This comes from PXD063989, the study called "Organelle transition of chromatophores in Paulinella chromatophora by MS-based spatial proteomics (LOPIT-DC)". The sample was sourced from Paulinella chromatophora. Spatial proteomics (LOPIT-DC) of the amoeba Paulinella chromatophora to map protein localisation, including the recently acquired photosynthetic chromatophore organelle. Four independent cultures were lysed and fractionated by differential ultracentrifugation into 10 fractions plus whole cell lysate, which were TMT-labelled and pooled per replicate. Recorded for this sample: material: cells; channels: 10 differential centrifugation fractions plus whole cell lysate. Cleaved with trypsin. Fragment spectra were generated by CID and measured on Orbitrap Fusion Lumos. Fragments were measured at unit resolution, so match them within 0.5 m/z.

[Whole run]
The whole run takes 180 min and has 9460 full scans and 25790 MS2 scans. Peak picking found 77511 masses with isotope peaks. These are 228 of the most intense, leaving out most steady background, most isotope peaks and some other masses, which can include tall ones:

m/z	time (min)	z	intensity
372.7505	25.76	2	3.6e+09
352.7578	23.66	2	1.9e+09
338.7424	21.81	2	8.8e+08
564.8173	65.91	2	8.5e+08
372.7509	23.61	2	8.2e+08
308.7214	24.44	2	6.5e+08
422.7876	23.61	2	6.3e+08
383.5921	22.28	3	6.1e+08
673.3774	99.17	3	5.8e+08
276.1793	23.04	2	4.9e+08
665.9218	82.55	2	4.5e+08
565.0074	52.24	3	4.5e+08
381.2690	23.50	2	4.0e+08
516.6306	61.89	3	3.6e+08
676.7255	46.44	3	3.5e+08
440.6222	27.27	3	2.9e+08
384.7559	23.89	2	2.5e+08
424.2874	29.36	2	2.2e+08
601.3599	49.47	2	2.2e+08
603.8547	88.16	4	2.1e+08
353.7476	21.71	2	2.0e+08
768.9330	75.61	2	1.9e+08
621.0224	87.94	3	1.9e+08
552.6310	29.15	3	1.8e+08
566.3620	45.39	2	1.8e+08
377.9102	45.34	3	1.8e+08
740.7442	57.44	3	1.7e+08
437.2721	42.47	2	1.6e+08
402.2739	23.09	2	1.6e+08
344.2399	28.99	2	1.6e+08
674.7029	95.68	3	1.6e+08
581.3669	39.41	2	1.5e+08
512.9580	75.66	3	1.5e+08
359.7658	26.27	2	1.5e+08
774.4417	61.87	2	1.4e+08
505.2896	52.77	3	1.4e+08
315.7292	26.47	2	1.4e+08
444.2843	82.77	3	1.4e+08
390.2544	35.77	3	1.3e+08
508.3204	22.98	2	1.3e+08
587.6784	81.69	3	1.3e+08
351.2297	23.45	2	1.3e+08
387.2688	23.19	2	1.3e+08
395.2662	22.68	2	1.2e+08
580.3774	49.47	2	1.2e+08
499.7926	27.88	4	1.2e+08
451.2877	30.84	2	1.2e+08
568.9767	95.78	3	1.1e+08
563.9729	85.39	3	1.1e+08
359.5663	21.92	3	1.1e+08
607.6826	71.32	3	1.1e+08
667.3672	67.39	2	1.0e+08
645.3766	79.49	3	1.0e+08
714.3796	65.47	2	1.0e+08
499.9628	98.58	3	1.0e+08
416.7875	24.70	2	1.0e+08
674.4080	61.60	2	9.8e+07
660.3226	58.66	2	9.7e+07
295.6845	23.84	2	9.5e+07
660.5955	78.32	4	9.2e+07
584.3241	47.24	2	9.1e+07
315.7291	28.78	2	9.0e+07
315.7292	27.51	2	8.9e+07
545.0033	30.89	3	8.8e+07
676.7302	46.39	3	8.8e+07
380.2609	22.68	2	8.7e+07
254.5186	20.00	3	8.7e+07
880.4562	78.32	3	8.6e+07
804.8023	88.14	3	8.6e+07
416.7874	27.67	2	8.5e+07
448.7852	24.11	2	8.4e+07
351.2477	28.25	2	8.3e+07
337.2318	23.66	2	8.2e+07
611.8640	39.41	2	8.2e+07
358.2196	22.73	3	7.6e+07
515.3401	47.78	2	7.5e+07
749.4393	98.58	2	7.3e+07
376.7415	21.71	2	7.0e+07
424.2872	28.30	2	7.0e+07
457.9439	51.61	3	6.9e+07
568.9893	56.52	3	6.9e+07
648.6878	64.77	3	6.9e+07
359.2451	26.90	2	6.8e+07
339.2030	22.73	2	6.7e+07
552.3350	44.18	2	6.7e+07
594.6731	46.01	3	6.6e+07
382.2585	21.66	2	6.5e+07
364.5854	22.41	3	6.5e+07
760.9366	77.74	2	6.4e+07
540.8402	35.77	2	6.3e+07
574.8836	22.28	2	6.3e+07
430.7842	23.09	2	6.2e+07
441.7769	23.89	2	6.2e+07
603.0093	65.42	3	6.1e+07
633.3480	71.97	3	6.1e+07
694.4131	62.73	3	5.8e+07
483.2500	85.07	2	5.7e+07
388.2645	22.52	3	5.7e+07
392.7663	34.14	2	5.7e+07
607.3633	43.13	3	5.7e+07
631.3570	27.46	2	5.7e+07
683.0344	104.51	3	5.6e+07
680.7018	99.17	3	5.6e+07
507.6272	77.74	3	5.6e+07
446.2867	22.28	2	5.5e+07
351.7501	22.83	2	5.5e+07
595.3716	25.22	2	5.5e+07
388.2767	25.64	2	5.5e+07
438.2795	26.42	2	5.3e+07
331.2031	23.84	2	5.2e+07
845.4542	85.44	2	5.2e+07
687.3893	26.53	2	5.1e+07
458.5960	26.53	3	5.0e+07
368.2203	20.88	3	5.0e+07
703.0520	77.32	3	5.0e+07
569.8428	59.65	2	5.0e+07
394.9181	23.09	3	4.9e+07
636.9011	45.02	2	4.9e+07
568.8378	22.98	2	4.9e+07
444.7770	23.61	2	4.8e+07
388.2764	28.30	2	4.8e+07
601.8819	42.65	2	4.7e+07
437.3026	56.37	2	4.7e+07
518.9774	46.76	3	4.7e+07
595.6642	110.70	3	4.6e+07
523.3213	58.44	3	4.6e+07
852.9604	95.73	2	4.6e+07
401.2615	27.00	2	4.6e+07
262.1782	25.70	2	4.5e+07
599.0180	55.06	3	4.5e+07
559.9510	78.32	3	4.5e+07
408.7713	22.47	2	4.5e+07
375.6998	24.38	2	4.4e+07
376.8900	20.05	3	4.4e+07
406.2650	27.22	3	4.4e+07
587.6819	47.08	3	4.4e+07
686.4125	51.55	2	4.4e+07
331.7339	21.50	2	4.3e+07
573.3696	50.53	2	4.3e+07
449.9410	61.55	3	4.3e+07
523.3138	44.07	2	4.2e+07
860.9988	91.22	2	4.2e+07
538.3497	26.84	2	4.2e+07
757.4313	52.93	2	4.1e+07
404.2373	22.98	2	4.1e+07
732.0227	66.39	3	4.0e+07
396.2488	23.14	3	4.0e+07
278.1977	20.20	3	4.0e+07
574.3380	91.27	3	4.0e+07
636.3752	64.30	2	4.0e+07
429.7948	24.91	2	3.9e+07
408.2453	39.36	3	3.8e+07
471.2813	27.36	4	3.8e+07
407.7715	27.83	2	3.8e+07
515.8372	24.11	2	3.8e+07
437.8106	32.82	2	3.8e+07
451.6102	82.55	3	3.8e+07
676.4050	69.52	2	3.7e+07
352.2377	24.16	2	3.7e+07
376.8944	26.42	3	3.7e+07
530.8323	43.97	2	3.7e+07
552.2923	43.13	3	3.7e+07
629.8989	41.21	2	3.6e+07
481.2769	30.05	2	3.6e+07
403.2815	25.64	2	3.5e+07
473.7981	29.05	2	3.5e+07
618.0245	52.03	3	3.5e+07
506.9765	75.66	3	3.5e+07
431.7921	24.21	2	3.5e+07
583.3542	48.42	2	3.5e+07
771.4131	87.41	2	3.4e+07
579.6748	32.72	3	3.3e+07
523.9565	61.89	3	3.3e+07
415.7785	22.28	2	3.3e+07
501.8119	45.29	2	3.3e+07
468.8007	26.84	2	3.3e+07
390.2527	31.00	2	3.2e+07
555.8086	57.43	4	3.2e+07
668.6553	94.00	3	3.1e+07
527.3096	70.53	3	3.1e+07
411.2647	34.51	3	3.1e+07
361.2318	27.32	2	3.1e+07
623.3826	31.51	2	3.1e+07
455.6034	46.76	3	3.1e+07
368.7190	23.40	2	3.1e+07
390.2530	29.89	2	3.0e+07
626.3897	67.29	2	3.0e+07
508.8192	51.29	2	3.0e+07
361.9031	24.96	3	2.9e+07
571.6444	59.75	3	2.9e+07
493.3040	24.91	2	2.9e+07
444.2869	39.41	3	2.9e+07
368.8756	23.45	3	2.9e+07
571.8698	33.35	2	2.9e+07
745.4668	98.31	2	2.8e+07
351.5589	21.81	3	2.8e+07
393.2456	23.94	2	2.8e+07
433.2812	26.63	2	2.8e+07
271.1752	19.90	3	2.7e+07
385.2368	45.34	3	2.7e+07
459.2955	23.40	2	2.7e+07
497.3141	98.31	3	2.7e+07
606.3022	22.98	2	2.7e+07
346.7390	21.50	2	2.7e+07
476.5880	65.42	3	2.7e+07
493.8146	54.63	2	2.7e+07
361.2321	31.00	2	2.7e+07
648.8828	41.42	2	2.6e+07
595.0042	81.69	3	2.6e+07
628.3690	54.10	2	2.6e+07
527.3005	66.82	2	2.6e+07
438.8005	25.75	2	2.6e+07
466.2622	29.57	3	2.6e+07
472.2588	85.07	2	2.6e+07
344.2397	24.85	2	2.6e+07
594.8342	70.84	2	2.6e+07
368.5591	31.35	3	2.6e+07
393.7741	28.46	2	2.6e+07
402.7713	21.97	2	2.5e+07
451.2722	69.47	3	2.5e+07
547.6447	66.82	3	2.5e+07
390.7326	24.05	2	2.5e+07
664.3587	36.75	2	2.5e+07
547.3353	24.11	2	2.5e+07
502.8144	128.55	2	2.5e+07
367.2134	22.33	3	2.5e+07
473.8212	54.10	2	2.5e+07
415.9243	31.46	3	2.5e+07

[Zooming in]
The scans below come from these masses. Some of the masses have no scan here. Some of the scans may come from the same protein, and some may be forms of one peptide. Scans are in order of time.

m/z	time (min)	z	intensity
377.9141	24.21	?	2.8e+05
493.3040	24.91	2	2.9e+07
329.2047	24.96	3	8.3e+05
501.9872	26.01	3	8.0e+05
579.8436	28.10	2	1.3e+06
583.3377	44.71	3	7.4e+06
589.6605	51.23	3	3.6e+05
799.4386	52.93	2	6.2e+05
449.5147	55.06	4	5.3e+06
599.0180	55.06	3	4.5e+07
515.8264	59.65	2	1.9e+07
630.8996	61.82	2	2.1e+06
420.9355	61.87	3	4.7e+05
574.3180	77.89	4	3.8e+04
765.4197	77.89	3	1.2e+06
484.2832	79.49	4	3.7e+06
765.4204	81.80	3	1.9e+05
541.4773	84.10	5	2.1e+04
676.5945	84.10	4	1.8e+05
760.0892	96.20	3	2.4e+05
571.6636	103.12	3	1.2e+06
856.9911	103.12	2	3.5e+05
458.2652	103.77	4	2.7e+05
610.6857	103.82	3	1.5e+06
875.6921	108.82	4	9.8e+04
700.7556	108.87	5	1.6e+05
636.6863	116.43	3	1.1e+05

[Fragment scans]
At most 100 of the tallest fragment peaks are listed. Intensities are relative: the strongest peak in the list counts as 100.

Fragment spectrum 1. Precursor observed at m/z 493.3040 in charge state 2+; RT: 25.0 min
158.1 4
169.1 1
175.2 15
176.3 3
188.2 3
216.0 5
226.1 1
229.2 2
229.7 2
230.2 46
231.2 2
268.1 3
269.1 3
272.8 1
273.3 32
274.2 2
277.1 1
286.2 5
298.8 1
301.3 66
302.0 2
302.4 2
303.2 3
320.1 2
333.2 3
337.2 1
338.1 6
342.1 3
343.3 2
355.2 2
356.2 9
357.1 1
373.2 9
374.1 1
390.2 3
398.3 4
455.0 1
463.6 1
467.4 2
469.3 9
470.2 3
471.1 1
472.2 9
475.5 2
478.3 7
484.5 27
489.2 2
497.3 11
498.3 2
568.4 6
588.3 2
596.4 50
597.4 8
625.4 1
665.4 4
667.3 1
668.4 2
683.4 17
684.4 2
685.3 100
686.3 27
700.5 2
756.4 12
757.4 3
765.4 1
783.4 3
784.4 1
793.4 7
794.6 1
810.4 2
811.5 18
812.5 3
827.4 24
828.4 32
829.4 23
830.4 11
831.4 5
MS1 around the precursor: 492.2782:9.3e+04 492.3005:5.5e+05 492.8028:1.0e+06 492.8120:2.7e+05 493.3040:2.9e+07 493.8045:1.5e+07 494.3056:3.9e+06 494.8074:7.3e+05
Interpretation: [TMT6plex]-APVVSQR, high
Protein: Cytochrome b559 subunit alpha (psbE, B1X4Q9, Paulinella chromatophora)
Annotated peaks: 158.1: y1-NH3 | 175.2: y1 | 273.3: a1 | 286.2: y2-NH3 | 301.3: b1 | 303.2: y2 | 373.2: y3-NH3 | 374.1: y3-NH3 M+1 | 390.2: y3 | 398.3: b2 | 469.3: a3 | 472.2: y4-NH3 | 484.5: p-H2O²⁺ | 497.3: b3 | 498.3: b3 M+1 | 568.4: a4 | 596.4: b4 | 597.4: b4 M+1 | 665.4: b5-H2O | 668.4: y6-NH3 | 683.4: b5 | 684.4: b5 M+1 | 685.3: y6 | 686.3: y6 M+1 | 793.4: b6-H2O | 794.6: b6-H2O M+1 | 811.5: b6 | 812.5: b6 M+1

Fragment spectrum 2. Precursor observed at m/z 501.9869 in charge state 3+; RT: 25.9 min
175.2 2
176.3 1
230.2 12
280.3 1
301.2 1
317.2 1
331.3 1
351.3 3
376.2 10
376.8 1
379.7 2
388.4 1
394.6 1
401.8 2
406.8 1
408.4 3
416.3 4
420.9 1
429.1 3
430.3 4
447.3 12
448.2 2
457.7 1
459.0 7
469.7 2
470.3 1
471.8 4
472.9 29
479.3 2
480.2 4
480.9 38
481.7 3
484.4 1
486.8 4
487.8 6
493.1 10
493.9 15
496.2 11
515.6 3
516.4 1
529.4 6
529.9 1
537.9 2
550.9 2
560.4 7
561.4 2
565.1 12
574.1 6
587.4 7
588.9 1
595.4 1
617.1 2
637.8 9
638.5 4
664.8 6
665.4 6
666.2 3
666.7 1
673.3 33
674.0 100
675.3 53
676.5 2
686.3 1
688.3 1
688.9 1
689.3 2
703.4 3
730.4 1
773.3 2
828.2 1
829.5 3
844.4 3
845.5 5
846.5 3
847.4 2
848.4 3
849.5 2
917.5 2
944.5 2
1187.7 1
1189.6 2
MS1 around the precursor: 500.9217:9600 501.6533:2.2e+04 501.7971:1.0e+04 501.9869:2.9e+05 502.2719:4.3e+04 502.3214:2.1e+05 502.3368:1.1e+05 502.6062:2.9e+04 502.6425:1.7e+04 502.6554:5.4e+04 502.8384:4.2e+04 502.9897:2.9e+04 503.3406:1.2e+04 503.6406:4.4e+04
Interpretation: [TMT6plex]-TGASIATLIAK[TMT6plex], high
Protein: polyribonucleotide nucleotidyltransferase (pnp, B1X3J9, Paulinella chromatophora)
Annotated peaks: 230.2: b3²⁺ | 376.2: y1 | 416.3: b7²⁺ | 430.3: y2-NH3 | 447.3: y2 | 448.2: y2 M+1 | 472.9: b8²⁺ | 496.2: p-H2O³⁺ | 560.4: y3 | 561.4: y3 M+1 | 565.1: b10²⁺ | 587.4: y10²⁺ | 673.3: y4 | 845.5: y6 | 846.5: y6 M+1

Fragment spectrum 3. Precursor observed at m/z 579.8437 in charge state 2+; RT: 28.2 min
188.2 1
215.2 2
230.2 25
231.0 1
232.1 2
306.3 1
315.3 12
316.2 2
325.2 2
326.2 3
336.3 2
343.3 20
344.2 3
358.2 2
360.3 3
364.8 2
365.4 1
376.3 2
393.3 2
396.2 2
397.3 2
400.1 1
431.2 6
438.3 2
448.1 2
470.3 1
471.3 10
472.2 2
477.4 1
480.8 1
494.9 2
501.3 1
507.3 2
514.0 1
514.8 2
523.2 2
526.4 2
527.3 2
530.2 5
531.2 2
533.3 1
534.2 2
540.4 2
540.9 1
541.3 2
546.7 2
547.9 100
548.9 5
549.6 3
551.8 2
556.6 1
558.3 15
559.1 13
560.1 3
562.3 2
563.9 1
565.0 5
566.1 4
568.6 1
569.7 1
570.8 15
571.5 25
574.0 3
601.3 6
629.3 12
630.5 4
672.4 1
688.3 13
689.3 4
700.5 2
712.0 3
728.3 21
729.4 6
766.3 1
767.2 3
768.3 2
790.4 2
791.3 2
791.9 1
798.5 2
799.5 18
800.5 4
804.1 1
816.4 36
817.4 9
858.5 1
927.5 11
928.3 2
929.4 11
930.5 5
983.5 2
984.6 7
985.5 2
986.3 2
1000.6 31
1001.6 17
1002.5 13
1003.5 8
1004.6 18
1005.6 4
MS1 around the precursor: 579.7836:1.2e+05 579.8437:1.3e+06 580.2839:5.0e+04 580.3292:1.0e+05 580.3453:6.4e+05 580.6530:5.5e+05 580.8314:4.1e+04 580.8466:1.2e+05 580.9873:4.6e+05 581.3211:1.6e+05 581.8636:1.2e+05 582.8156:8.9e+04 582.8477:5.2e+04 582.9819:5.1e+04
Interpretation: [TMT6plex]-IQSAVAQGR, high
Protein: valine--tRNA ligase (valS, B1X4F0, Paulinella chromatophora)
Annotated peaks: 215.2: y2-NH3 | 315.3: a1 | 343.3: b1 | 360.3: y3 | 431.2: y4 | 471.3: b2 | 472.2: b2 M+1 | 558.3: b3 | 570.8: p-H2O²⁺ | 601.3: y6 | 629.3: b4 | 630.5: b4 M+1 | 688.3: y7 | 689.3: y7 M+1 | 728.3: b5 | 729.4: b5 M+1 | 799.5: b6 | 800.5: b6 M+1 | 816.4: y8 | 817.4: y8 M+1 | 927.5: b7 | 928.3: b7 M+1 | 984.6: b8 | 985.5: b8 M+1

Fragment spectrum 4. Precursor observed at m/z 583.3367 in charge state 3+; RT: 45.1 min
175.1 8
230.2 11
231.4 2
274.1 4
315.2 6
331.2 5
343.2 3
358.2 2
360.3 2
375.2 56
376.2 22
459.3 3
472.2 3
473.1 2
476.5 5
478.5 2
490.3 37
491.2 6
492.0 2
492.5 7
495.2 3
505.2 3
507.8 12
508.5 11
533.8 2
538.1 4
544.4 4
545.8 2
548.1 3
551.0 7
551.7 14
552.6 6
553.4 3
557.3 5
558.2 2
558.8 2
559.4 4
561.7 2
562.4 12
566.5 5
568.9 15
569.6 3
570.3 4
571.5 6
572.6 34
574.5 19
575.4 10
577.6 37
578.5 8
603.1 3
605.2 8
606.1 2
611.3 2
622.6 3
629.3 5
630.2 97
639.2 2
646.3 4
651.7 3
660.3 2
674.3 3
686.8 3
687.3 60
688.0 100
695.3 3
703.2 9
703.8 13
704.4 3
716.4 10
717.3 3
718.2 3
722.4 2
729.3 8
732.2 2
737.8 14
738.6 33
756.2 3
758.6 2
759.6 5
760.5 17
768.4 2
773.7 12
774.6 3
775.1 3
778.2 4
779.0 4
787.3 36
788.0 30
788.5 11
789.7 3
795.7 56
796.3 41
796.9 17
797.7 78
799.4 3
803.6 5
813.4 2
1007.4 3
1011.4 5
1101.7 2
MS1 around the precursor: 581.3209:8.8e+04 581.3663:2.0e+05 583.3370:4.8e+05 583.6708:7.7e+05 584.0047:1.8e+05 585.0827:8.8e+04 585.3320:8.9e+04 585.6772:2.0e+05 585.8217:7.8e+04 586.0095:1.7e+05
Interpretation: [TMT6plex]-INSLK[TMT6plex]EDDTVR, high
Protein: polyribonucleotide nucleotidyltransferase (pnp, B1X3J9, Paulinella chromatophora)
Annotated peaks: 175.1: y1 | 274.1: y2 | 315.2: a1 | 343.2: b1 | 375.2: y3 | 490.3: y4 | 491.2: y4 M+1 | 507.8: b5²⁺ | 544.4: b3 | 572.6: b6²⁺ | 577.6: p-H2O³⁺ | 605.2: y5 | 606.1: y5 M+1 | 630.2: b7²⁺ | 687.3: b8²⁺ | 703.8: y10²⁺ | 716.4: y6-H2O | 717.3: y6-H2O M+1 | 737.8: b9²⁺ | 787.3: b10²⁺

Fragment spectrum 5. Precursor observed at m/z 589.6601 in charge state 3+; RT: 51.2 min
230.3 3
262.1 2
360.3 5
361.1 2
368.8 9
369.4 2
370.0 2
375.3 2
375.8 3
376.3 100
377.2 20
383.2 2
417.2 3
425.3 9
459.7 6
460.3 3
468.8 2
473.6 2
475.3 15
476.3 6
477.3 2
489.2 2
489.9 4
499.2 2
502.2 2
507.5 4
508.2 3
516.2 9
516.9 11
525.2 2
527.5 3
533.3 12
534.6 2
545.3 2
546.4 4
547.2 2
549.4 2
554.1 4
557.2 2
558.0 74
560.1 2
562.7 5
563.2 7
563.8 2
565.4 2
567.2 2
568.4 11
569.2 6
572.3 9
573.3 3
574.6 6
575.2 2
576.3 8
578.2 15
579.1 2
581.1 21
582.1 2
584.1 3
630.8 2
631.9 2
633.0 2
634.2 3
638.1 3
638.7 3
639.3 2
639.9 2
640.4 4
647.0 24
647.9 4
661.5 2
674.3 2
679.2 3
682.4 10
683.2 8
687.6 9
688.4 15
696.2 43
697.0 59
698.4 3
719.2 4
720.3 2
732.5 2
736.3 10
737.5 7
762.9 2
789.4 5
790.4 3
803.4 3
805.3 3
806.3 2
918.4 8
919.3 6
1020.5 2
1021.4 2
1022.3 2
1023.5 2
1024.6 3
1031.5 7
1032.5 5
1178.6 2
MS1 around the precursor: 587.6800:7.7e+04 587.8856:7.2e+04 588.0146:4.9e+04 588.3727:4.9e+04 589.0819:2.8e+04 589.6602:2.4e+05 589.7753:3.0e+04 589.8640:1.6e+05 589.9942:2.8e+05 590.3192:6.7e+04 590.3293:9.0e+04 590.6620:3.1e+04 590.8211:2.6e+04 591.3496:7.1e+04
Interpretation: LLRDYQELM[Oxidation]NVK[TMT6plex], high
Protein: Keratin, type II cytoskeletal 2 epidermal (KRT2, P35908, Homo sapiens) (or a close relative), a common contaminant
Annotated peaks: 368.8: y4²⁺ | 376.3: y1 | 377.2: y1 M+1 | 383.2: b3 | 425.3: y5²⁺ | 459.7: b7²⁺ | 475.3: y2 | 476.3: y2 M+1 | 489.9: y6²⁺ | 516.2: b8²⁺ | 572.3: y3-NH3 | 573.3: y3-NH3 M+1 | 647.0: b10²⁺ | 661.5: b5 | 687.6: b11-H2O²⁺ | 696.2: b11²⁺ | 736.3: y4 | 789.4: b6 | 918.4: b7 | 919.3: b7 M+1 | 1031.5: b8 | 1032.5: b8 M+1

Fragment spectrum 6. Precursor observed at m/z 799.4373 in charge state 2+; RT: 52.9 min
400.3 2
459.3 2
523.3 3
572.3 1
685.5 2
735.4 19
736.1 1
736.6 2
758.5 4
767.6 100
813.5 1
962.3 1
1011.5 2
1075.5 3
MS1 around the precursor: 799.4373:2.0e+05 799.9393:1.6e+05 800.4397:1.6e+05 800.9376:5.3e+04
Interpretation: [TMT6plex]-GITALQM[Oxidation]DM[Oxidation]K[TMT6plex], high
Protein: polyribonucleotide nucleotidyltransferase (pnp, B1X3J9, Paulinella chromatophora)
Annotated peaks: 400.3: b2 | 523.3: y2 | 572.3: b4 | 685.5: b5 | 813.5: b6 | 1075.5: b8

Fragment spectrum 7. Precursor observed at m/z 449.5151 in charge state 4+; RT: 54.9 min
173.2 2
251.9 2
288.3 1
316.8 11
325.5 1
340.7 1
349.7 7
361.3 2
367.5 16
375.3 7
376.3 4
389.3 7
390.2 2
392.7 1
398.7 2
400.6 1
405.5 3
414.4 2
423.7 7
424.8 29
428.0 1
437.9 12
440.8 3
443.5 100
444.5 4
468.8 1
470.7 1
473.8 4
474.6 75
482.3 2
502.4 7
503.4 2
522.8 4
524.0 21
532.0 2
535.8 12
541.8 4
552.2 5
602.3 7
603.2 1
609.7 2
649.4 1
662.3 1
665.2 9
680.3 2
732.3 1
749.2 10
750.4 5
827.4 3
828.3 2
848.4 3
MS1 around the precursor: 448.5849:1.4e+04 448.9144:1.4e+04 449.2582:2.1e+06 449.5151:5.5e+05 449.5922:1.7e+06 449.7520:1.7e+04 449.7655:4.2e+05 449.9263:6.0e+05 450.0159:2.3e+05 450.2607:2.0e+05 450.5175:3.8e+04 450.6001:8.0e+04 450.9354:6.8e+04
Interpretation: TAAENDFVTLK[TMT6plex]K[TMT6plex], high
Protein: Keratin, type II cytoskeletal 2 epidermal (KRT2, P35908, Homo sapiens) (or a close relative), a common contaminant
Annotated peaks: 367.5: y2²⁺ | 375.3: b7²⁺ | 424.8: b8²⁺ | 474.6: y4²⁺ | 522.8: b10-H2O²⁺ | 524.0: y5²⁺ | 535.8: y10-H2O³⁺ | 541.8: y10³⁺ | 602.3: b6 | 603.2: b6 M+1 | 749.2: b7 | 750.4: b7 M+1 | 848.4: b8

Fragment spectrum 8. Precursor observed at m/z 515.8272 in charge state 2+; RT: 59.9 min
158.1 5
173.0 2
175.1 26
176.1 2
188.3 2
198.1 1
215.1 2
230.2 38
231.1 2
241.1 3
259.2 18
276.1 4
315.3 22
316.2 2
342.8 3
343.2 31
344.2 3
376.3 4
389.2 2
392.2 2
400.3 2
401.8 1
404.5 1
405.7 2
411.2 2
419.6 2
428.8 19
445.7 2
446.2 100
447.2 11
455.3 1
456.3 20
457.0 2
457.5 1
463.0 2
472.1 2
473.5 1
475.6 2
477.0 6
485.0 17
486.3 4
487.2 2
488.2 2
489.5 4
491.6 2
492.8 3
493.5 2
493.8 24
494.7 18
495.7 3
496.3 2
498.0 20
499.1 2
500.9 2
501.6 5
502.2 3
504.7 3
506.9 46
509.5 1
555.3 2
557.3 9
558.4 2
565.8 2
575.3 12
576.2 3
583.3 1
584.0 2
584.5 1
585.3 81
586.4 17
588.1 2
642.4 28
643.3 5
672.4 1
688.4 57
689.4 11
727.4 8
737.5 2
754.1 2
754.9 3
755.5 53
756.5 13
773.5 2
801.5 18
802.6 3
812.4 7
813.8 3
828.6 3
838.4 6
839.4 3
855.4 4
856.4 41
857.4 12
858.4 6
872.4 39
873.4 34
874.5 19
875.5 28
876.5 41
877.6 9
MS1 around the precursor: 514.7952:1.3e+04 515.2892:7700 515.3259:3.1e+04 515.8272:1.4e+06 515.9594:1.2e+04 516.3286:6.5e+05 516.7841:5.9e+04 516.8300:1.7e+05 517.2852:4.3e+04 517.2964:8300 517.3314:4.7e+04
Interpretation: [TMT6plex]-IIEGLTR, low; else [TMT6plex]-ILEGITR, low
I/L variants: identical fragment masses.
Protein: polyribonucleotide nucleotidyltransferase (pnp, B1X3J9, Paulinella chromatophora)
Annotated peaks, taking the likeliest candidate: 158.1: y1-NH3 | 175.1: y1 | 259.2: y2-NH3 | 276.1: y2 | 315.3: a1 | 343.2: b1 | 446.2: y4 | 447.2: y4 M+1 | 456.3: b2 | 506.9: p-H2O²⁺ | 557.3: a3 | 575.3: y5 | 576.2: y5 M+1 | 585.3: b3 | 586.4: b3 M+1 | 642.4: b4 | 643.3: b4 M+1 | 688.4: y6 | 689.4: y6 M+1 | 737.5: b5-H2O | 755.5: b5 | 756.5: b5 M+1 | 838.4: b6-H2O | 839.4: b6-H2O M+1 | 856.4: b6 | 857.4: b6 M+1

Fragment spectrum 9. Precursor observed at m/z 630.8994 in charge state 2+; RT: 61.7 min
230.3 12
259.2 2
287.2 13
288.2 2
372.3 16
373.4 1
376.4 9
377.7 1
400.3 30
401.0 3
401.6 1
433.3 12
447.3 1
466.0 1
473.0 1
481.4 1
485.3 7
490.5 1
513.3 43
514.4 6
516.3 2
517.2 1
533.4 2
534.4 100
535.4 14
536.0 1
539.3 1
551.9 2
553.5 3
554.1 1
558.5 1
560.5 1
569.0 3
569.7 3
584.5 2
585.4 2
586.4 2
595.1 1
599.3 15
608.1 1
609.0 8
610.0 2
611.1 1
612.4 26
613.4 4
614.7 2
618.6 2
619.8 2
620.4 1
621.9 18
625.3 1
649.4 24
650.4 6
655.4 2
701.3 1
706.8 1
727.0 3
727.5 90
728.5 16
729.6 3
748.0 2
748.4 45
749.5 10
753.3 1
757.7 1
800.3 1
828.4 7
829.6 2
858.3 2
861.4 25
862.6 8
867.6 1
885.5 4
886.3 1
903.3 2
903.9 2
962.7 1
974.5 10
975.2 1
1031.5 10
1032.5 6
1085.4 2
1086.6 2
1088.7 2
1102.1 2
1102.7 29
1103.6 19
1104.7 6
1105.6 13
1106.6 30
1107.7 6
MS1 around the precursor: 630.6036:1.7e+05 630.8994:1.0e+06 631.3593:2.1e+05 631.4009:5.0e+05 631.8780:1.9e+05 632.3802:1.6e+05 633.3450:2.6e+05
Interpretation: [TMT6plex]-GLIVDTGK[TMT6plex], high
Protein: polyribonucleotide nucleotidyltransferase (pnp, B1X3J9, Paulinella chromatophora)
Annotated peaks: 287.2: b1 | 372.3: a2 | 376.4: y1 | 400.3: b2 | 433.3: y2 | 485.3: a3 | 513.3: b3 | 514.4: b3 M+1 | 534.4: y3 | 535.4: y3 M+1 | 584.5: a4 | 612.4: b4 | 613.4: b4 M+1 | 621.9: p-H2O²⁺ | 649.4: y4 | 650.4: y4 M+1 | 727.5: b5 | 728.5: b5 M+1 | 748.4: y5 | 749.5: y5 M+1 | 828.4: b6 | 861.4: y6 | 862.6: y6 M+1 | 885.5: b7 | 886.3: b7 M+1 | 974.5: y7

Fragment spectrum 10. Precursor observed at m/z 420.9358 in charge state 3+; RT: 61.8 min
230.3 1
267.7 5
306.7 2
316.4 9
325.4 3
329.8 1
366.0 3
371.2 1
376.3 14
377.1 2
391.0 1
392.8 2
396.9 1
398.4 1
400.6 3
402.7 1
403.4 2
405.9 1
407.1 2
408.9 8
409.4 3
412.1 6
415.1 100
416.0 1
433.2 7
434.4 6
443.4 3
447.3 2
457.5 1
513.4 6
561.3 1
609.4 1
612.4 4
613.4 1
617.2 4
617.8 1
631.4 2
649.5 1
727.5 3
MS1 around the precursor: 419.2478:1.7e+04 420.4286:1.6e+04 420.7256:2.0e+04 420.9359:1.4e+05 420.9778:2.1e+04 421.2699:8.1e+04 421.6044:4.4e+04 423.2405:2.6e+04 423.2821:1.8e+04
The same neutral mass as scan 9, in a different charge state and at about the same time. Recurring here: scan 9's b3, b4, b5, y1 and y2.
Interpretation: [TMT6plex]-GLIVDTGK[TMT6plex], high
Protein: polyribonucleotide nucleotidyltransferase (pnp, B1X3J9, Paulinella chromatophora)
Annotated peaks: 267.7: y3²⁺ | 316.4: y4-H2O²⁺ | 325.4: y4²⁺ | 376.3: y1 | 377.1: y1 M+1 | 433.2: y2 | 443.4: b7²⁺ | 513.4: b3 | 612.4: b4 | 613.4: b4 M+1 | 631.4: y4-H2O | 727.5: b5

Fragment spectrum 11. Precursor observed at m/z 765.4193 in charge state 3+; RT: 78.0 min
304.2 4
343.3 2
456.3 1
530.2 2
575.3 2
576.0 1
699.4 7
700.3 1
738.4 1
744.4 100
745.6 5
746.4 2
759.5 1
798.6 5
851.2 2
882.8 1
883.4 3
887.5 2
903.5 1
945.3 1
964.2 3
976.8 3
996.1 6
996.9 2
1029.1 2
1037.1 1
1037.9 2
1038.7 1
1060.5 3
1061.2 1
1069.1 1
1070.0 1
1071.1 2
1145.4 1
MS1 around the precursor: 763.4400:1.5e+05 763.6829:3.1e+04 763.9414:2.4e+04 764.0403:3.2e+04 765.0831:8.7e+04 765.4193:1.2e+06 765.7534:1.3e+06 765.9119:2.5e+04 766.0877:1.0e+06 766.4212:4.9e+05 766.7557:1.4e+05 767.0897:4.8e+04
Interpretation: [TMT6plex]-ILQDM[Oxidation]GIEYVK[TMT6plex]PEER, high
Protein: polyribonucleotide nucleotidyltransferase (pnp, B1X3J9, Paulinella chromatophora)
Annotated peaks: 304.2: y2 | 575.3: y7²⁺ | 699.4: b4 | 700.3: b4 M+1 | 798.6: y11²⁺ | 883.4: b11²⁺ | 976.8: y14²⁺ | 996.1: b13²⁺ | 1060.5: b14²⁺

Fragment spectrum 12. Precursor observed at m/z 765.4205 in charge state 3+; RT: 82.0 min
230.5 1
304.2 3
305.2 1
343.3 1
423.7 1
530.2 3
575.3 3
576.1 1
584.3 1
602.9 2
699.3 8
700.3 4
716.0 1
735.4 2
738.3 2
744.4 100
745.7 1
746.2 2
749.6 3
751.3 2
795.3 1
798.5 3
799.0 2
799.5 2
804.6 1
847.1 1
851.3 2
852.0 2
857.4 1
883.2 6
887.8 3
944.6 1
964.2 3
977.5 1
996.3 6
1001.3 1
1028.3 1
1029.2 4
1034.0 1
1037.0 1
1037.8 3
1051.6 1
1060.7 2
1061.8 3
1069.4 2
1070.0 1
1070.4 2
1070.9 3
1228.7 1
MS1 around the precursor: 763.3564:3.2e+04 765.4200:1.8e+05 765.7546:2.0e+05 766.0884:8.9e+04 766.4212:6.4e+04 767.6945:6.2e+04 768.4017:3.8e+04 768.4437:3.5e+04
Same precursor as scan 11, but 4 min later. Recurring here: scan 11's b4, b11²⁺, b13²⁺, y2, y7²⁺ and y11²⁺.
Interpretation: [TMT6plex]-ILQDM[Oxidation]GIEYVK[TMT6plex]PEER, high
Protein: polyribonucleotide nucleotidyltransferase (pnp, B1X3J9, Paulinella chromatophora)
Annotated peaks: 304.2: y2 | 530.2: y4 | 575.3: y7²⁺ | 699.3: b4 | 700.3: b4 M+1 | 798.5: y11²⁺ | 883.2: b11²⁺ | 996.3: b13²⁺

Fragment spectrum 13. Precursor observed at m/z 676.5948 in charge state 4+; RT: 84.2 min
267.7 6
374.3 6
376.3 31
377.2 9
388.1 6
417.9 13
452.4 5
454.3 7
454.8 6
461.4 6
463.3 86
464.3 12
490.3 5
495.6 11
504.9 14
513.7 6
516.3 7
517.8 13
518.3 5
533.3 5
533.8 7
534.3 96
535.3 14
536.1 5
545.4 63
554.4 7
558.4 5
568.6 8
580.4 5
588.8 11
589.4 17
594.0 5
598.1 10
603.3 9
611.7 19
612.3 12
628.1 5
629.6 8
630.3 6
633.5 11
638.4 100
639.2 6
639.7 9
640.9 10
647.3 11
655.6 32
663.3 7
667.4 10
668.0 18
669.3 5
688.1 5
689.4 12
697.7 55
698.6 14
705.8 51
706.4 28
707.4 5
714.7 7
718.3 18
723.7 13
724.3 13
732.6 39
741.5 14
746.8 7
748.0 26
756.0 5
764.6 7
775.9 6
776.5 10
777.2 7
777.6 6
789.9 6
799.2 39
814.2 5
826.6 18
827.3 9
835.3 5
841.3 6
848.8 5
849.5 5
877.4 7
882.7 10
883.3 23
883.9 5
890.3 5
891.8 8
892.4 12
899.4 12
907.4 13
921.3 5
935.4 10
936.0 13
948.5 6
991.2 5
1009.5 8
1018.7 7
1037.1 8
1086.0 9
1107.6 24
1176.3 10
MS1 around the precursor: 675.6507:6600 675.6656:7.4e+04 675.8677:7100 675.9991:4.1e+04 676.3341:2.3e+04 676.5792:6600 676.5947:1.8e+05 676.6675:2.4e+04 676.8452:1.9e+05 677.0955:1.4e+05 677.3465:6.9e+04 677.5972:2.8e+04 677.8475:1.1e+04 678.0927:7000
Interpretation: M[Oxidation]SGDLSSNVTVSVTSSTISSNVASK[TMT6plex], high
Protein: Keratin, type II cytoskeletal 2 epidermal (KRT2, P35908, Homo sapiens) (or a close relative), a common contaminant
Annotated peaks: 376.3: y1 | 377.2: y1 M+1 | 417.9: y6²⁺ | 463.3: y2 | 464.3: y2 M+1 | 517.8: y8²⁺ | 534.3: y3 | 535.3: y3 M+1 | 588.8: b12-H2O²⁺ | 598.1: b12²⁺ | 633.5: y4 | 638.4: b13-H2O²⁺ | 647.3: b13²⁺ | 655.6: y11²⁺ | 697.7: b14²⁺ | 705.8: y12²⁺ | 732.6: b15-H2O²⁺ | 741.5: b15²⁺ | 799.2: y14²⁺ | 826.6: b17-H2O²⁺ | 892.4: b18²⁺ | 899.4: y16²⁺ | 907.4: b9 | 935.4: b19²⁺ | 1086.0: b22²⁺ | 1107.6: b11

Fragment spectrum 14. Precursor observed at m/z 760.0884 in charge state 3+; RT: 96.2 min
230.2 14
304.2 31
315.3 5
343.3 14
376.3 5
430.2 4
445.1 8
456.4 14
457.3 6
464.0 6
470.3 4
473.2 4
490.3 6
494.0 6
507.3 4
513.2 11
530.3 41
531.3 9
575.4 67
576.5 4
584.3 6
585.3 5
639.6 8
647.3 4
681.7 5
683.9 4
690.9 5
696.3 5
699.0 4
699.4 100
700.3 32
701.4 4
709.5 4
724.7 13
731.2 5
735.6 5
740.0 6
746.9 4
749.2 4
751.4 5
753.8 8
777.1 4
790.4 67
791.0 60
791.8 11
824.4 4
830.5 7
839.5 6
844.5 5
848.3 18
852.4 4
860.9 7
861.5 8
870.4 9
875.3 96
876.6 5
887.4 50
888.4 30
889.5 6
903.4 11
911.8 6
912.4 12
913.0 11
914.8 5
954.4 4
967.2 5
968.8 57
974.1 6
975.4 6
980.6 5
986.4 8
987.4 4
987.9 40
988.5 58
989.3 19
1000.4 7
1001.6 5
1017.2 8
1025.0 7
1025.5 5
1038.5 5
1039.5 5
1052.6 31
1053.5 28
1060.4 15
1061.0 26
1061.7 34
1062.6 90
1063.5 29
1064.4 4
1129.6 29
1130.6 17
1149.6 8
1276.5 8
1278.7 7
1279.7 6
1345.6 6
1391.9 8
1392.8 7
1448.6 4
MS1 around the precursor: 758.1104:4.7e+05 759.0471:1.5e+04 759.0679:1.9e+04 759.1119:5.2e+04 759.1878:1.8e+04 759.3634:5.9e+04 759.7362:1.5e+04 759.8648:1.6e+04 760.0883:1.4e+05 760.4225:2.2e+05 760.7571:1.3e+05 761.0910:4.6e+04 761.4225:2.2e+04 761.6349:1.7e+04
Relative to scan 11, this peptide measures about 15.99 Da lighter. The peaks in common include that scan's b4, y2 and y7²⁺. Shifted by that mass, divided by the ion's charge: that scan's b11²⁺ to 875.3, b13²⁺ to 988.5, b14²⁺ to 1052.6, y11²⁺ to 790.4, y14²⁺ to 968.8.
Interpretation: [TMT6plex]-ILQDMGIEYVK[TMT6plex]PEER, high
Protein: polyribonucleotide nucleotidyltransferase (pnp, B1X3J9, Paulinella chromatophora)
Annotated peaks: 304.2: y2 | 315.3: a1 | 343.3: b1 | 456.4: b2 | 457.3: b2 M+1 | 513.2: y4-NH3 | 530.3: y4 | 531.3: y4 M+1 | 575.4: y7²⁺ | 584.3: b3 | 699.4: b4 | 700.3: b4 M+1 | 724.7: y10²⁺ | 790.4: y11²⁺ | 830.5: b5 | 848.3: y12²⁺ | 870.4: b6-NH3 or y5-NH3 | 875.3: b11²⁺ | 887.4: b6 or y5 | 903.4: y13-NH3²⁺ or y13-H2O²⁺ | 912.4: y13²⁺ | 968.8: y14²⁺ | 988.5: b13²⁺ | 1052.6: b14²⁺ | 1129.6: b8 | 1130.6: b8 M+1 | 1149.6: y7 | 1278.7: y8 | 1279.7: y8 M+1

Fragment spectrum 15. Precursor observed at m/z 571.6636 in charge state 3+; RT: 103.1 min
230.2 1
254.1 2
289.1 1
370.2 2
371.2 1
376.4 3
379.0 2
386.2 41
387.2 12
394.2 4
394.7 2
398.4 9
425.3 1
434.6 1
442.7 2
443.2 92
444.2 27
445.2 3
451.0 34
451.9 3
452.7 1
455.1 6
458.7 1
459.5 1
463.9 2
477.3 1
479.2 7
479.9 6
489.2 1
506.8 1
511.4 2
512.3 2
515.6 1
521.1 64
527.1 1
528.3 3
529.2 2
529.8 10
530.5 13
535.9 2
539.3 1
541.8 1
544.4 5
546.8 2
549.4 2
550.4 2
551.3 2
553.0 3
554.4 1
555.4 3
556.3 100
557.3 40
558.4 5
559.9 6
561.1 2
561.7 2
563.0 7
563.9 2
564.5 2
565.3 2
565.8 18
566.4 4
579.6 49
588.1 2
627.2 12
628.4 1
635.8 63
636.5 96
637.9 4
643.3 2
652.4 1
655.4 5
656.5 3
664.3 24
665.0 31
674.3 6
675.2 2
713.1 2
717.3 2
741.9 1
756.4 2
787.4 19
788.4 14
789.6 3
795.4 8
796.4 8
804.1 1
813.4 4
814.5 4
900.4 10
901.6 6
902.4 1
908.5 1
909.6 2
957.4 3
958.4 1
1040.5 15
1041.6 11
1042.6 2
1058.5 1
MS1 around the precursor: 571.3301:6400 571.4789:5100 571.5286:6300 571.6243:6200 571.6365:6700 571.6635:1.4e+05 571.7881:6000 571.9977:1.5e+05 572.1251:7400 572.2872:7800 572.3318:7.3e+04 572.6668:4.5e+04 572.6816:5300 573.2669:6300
Interpretation: [TMT6plex]-IDSELIGTVIGPGGR, high
Protein: polyribonucleotide nucleotidyltransferase (pnp, B1X3J9, Paulinella chromatophora)
Annotated peaks: 386.2: y4 | 387.2: y4 M+1 | 398.4: y9-H2O²⁺ | 443.2: y5 | 444.2: y5 M+1 | 451.0: b6²⁺ | 479.2: b7²⁺ | 521.1: b8-H2O²⁺ | 529.8: b8²⁺ | 556.3: y6 | 557.3: y6 M+1 | 565.8: p-H2O³⁺ | 579.6: b9²⁺ | 635.8: b10²⁺ | 664.3: b11²⁺ | 674.3: b4 | 675.2: b4 M+1 | 756.4: y8 | 787.4: b5 | 795.4: y9-H2O | 813.4: y9 | 900.4: b6 | 901.6: b6 M+1 | 957.4: b7 | 958.4: b7 M+1 | 1040.5: b8-H2O | 1041.6: b8-H2O M+1

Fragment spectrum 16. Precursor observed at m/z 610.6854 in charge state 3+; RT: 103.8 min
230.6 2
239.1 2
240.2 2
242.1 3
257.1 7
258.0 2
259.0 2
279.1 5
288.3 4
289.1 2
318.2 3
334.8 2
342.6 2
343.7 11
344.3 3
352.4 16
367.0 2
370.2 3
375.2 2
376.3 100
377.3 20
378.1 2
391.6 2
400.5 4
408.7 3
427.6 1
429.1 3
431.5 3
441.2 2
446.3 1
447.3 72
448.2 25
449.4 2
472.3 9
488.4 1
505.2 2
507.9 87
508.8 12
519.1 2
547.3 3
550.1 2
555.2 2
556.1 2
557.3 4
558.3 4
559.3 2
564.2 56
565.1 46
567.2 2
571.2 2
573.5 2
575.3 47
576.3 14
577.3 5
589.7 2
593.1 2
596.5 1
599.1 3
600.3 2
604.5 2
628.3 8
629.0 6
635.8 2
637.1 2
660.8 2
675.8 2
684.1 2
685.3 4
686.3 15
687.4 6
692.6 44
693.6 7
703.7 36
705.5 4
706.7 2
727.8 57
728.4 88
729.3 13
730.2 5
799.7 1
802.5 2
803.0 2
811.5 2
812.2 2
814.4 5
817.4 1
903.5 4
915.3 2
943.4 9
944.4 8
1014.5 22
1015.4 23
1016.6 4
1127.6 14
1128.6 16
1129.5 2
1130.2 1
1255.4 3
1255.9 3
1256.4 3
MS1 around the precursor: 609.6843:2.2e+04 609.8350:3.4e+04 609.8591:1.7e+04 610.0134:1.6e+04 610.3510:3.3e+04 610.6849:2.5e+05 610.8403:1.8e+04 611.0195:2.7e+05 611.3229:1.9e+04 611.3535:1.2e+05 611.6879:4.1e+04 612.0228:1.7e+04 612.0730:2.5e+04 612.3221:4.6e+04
Interpretation: [TMT6plex]-LNDLEEALQQAK[TMT6plex], high
Protein: Keratin, type II cytoskeletal 2 epidermal (KRT2, P35908, Homo sapiens) (or a close relative), a common contaminant
Annotated peaks: 352.4: y4²⁺ | 376.3: y1 | 377.3: y1 M+1 | 408.7: y5²⁺ | 447.3: y2 | 448.2: y2 M+1 | 472.3: b6²⁺ | 507.9: b7²⁺ | 557.3: y3-H2O | 564.2: b8²⁺ | 575.3: y3 | 576.3: y3 M+1 | 628.3: b9²⁺ | 685.3: b4 | 686.3: y4-NH3 | 692.6: b10²⁺ | 727.8: b11²⁺ | 814.4: b5 | 943.4: b6 | 1014.5: b7 | 1127.6: b8 | 1128.6: y8-NH3 | 1129.5: y8-NH3 M+1

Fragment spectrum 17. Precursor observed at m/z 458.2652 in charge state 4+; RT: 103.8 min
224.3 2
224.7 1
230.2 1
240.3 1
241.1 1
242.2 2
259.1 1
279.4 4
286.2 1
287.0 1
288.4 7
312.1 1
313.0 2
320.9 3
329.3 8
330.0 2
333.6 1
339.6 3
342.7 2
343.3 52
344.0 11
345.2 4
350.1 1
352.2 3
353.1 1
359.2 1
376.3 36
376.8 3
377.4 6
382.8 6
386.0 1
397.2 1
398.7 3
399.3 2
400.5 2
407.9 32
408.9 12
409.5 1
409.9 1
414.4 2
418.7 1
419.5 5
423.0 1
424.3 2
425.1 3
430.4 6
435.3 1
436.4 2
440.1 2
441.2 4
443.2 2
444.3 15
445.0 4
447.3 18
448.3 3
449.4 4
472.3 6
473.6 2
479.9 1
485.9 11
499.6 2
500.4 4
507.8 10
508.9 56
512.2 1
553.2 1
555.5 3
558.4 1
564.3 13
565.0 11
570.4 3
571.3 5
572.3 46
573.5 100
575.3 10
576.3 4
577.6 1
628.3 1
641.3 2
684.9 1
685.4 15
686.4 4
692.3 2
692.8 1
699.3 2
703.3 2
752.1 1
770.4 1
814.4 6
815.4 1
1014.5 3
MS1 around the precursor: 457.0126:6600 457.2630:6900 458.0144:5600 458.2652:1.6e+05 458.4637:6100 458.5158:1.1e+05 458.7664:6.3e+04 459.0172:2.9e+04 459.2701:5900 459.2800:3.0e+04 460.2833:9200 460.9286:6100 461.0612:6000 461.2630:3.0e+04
Same neutral mass as scan 16, at another charge and at about the same time. The peaks in common include that scan's b5, b6²⁺, b7, b7²⁺, y1, y2, y3 and y4²⁺.
Interpretation: [TMT6plex]-LNDLEEALQQAK[TMT6plex], high
Protein: Keratin, type II cytoskeletal 2 epidermal (KRT2, P35908, Homo sapiens) (or a close relative), a common contaminant
Annotated peaks: 343.3: b1 | 352.2: y4²⁺ | 376.3: y1 | 407.9: b5²⁺ | 430.4: y2-NH3 | 444.3: y6²⁺ | 447.3: y2 | 448.3: y2 M+1 | 472.3: b6²⁺ | 507.8: b7²⁺ | 508.9: y7²⁺ | 564.3: b8²⁺ or y8-H2O²⁺ | 572.3: b3 | 573.5: y8²⁺ | 575.3: y3 | 576.3: y3 M+1 | 685.4: b4 | 814.4: b5 | 815.4: b5 M+1 | 1014.5: b7

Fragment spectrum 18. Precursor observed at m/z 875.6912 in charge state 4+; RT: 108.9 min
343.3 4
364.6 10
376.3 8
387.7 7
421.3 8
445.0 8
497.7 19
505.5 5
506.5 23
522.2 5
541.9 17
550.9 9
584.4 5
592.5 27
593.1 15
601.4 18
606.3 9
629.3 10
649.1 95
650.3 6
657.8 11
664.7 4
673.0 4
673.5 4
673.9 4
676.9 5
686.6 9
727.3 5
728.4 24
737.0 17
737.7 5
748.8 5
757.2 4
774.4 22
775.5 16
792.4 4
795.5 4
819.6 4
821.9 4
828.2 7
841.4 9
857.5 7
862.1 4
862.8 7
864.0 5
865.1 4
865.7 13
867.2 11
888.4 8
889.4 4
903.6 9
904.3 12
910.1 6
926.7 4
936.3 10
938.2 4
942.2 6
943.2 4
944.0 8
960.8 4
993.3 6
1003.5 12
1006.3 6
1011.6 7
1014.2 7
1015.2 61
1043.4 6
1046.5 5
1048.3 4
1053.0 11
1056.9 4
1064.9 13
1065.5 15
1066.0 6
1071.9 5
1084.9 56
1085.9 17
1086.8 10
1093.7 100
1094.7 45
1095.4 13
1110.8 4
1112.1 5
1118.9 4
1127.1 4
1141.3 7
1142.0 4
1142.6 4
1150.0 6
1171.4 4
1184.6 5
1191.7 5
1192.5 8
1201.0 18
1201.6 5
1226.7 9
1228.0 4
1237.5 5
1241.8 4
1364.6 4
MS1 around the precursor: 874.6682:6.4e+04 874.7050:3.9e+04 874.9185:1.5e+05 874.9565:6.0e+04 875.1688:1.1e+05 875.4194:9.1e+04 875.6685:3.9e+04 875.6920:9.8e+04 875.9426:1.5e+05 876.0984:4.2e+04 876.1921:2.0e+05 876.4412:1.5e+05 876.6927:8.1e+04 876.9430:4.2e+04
Interpretation: [TMT6plex]-GLTQVLSTATLGTPSDAQEM[Oxidation]DDLNPATEK[TMT6plex], carrying a sodium ion in place of a proton (+21.982 Da) at an undetermined site, fairly high
Protein: polyribonucleotide nucleotidyltransferase (pnp, B1X3J9, Paulinella chromatophora)
Annotated peaks: 376.3: y1 | 445.0: y6²⁺ | 601.4: a4 or b10²⁺ | 606.3: y3 | 629.3: b4 | 686.6: b12²⁺ | 728.4: b5 | 774.4: y5 | 841.4: b6 | 888.4: y6 | 889.4: y6 M+1 | 1011.6: b8-H2O | 1065.5: y17²⁺ | 1084.9: y18-H2O²⁺ or y18-NH3²⁺ | 1093.7: y18²⁺ | 1201.0: y20²⁺ | 1201.6: b10

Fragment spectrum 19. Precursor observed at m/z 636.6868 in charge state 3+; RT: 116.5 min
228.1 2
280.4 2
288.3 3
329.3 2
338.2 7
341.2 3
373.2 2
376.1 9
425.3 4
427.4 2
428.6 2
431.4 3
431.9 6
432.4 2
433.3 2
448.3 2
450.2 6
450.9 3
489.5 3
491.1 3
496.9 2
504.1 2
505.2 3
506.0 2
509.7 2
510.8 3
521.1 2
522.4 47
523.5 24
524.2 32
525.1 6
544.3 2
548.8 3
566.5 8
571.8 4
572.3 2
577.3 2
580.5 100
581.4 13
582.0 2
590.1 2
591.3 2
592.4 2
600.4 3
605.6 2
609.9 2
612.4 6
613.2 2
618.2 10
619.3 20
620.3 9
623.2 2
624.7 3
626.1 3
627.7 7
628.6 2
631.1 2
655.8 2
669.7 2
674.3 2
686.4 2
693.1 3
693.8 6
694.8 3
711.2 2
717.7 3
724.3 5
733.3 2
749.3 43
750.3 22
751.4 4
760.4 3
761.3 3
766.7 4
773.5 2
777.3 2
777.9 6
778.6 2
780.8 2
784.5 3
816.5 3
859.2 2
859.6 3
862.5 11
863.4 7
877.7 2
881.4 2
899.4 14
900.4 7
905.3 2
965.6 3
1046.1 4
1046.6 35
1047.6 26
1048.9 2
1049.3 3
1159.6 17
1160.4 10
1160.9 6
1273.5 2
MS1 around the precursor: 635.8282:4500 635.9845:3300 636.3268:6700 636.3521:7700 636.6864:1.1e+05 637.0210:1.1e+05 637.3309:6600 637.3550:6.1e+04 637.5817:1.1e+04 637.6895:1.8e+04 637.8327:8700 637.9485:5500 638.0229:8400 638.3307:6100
Interpretation: [TMT6plex]-VGLLGDDFILNPSYR, high
Protein: polyribonucleotide nucleotidyltransferase (pnp, B1X3J9, Paulinella chromatophora)
Annotated peaks: 329.3: b1 | 338.2: y2 | 425.3: y3 | 431.9: y7²⁺ | 522.4: y4 | 524.2: b8²⁺ | 580.5: b9²⁺ | 612.4: b4 | 613.2: b4 M+1 | 618.2: y5-H2O | 619.3: y5-NH3 | 749.3: y6 | 750.3: y6 M+1 | 784.5: b6 | 862.5: y7 | 863.4: y7 M+1 | 899.4: b7 | 900.4: b7 M+1 | 1046.6: b8 | 1047.6: b8 M+1 | 1159.6: b9

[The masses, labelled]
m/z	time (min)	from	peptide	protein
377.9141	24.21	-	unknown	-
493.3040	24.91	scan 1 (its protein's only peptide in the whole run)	[TMT6plex]-APVVSQR	psbE (rests on one peptide)
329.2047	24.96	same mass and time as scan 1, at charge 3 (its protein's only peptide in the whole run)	[TMT6plex]-APVVSQR	psbE (rests on one peptide)
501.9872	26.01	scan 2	[TMT6plex]-TGASIATLIAK[TMT6plex]	pnp
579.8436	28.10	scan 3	[TMT6plex]-IQSAVAQGR	valS
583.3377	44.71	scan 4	[TMT6plex]-INSLK[TMT6plex]EDDTVR	pnp
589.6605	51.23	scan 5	LLRDYQELM[Oxidation]NVK[TMT6plex]	KRT2 of Homo sapiens (or a close relative), a contaminant
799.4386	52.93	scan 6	[TMT6plex]-GITALQM[Oxidation]DM[Oxidation]K[TMT6plex]	pnp
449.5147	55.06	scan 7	TAAENDFVTLK[TMT6plex]K[TMT6plex]	KRT2 of Homo sapiens (or a close relative), a contaminant
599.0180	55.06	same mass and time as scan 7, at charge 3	TAAENDFVTLK[TMT6plex]K[TMT6plex]	KRT2 of Homo sapiens (or a close relative), a contaminant
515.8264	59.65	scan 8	[TMT6plex]-IIEGLTR (I or L uncertain)	pnp
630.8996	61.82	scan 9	[TMT6plex]-GLIVDTGK[TMT6plex]	pnp
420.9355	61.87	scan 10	[TMT6plex]-GLIVDTGK[TMT6plex]	pnp
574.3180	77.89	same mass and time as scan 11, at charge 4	[TMT6plex]-ILQDM[Oxidation]GIEYVK[TMT6plex]PEER	pnp
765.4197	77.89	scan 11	[TMT6plex]-ILQDM[Oxidation]GIEYVK[TMT6plex]PEER	pnp
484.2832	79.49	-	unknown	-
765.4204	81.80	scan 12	[TMT6plex]-ILQDM[Oxidation]GIEYVK[TMT6plex]PEER	pnp
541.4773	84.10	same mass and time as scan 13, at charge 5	M[Oxidation]SGDLSSNVTVSVTSSTISSNVASK[TMT6plex]	KRT2 of Homo sapiens (or a close relative), a contaminant
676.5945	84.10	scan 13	M[Oxidation]SGDLSSNVTVSVTSSTISSNVASK[TMT6plex]	KRT2 of Homo sapiens (or a close relative), a contaminant
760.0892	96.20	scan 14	[TMT6plex]-ILQDMGIEYVK[TMT6plex]PEER	pnp
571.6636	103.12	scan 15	[TMT6plex]-IDSELIGTVIGPGGR	pnp
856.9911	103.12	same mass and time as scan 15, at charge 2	[TMT6plex]-IDSELIGTVIGPGGR	pnp
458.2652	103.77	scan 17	[TMT6plex]-LNDLEEALQQAK[TMT6plex]	KRT2 of Homo sapiens (or a close relative), a contaminant
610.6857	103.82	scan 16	[TMT6plex]-LNDLEEALQQAK[TMT6plex]	KRT2 of Homo sapiens (or a close relative), a contaminant
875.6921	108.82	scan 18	[TMT6plex]-GLTQVLSTATLGTPSDAQEM[Oxidation]DDLNPATEK[TMT6plex] with a sodium ion in place of a proton (+21.982 Da) (unlocalised)	pnp
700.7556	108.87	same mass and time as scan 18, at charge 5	[TMT6plex]-GLTQVLSTATLGTPSDAQEM[Oxidation]DDLNPATEK[TMT6plex] + a sodium ion in place of a proton (+21.982 Da) (site open)	pnp
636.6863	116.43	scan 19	[TMT6plex]-VGLLGDDFILNPSYR	pnp

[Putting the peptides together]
- Scans 2, 4, 6, 8, 9, 10, 11, 12, 14, 15, 18 and 19: 9 peptides of polyribonucleotide nucleotidyltransferase (pnp, B1X3J9, Paulinella chromatophora). These scans cover residues 130-140, 152-166, 220-234, 281-291, 315-322, 355-383, 510-519, 569-583 and 620-626 of its 724 residues.
- Scans 5, 7, 13, 16 and 17: 4 peptides of Keratin, type II cytoskeletal 2 epidermal (KRT2, P35908, Homo sapiens), a common contaminant. These scans cover residues 276-287, 442-453, 459-470 and 491-515 of its 639 residues.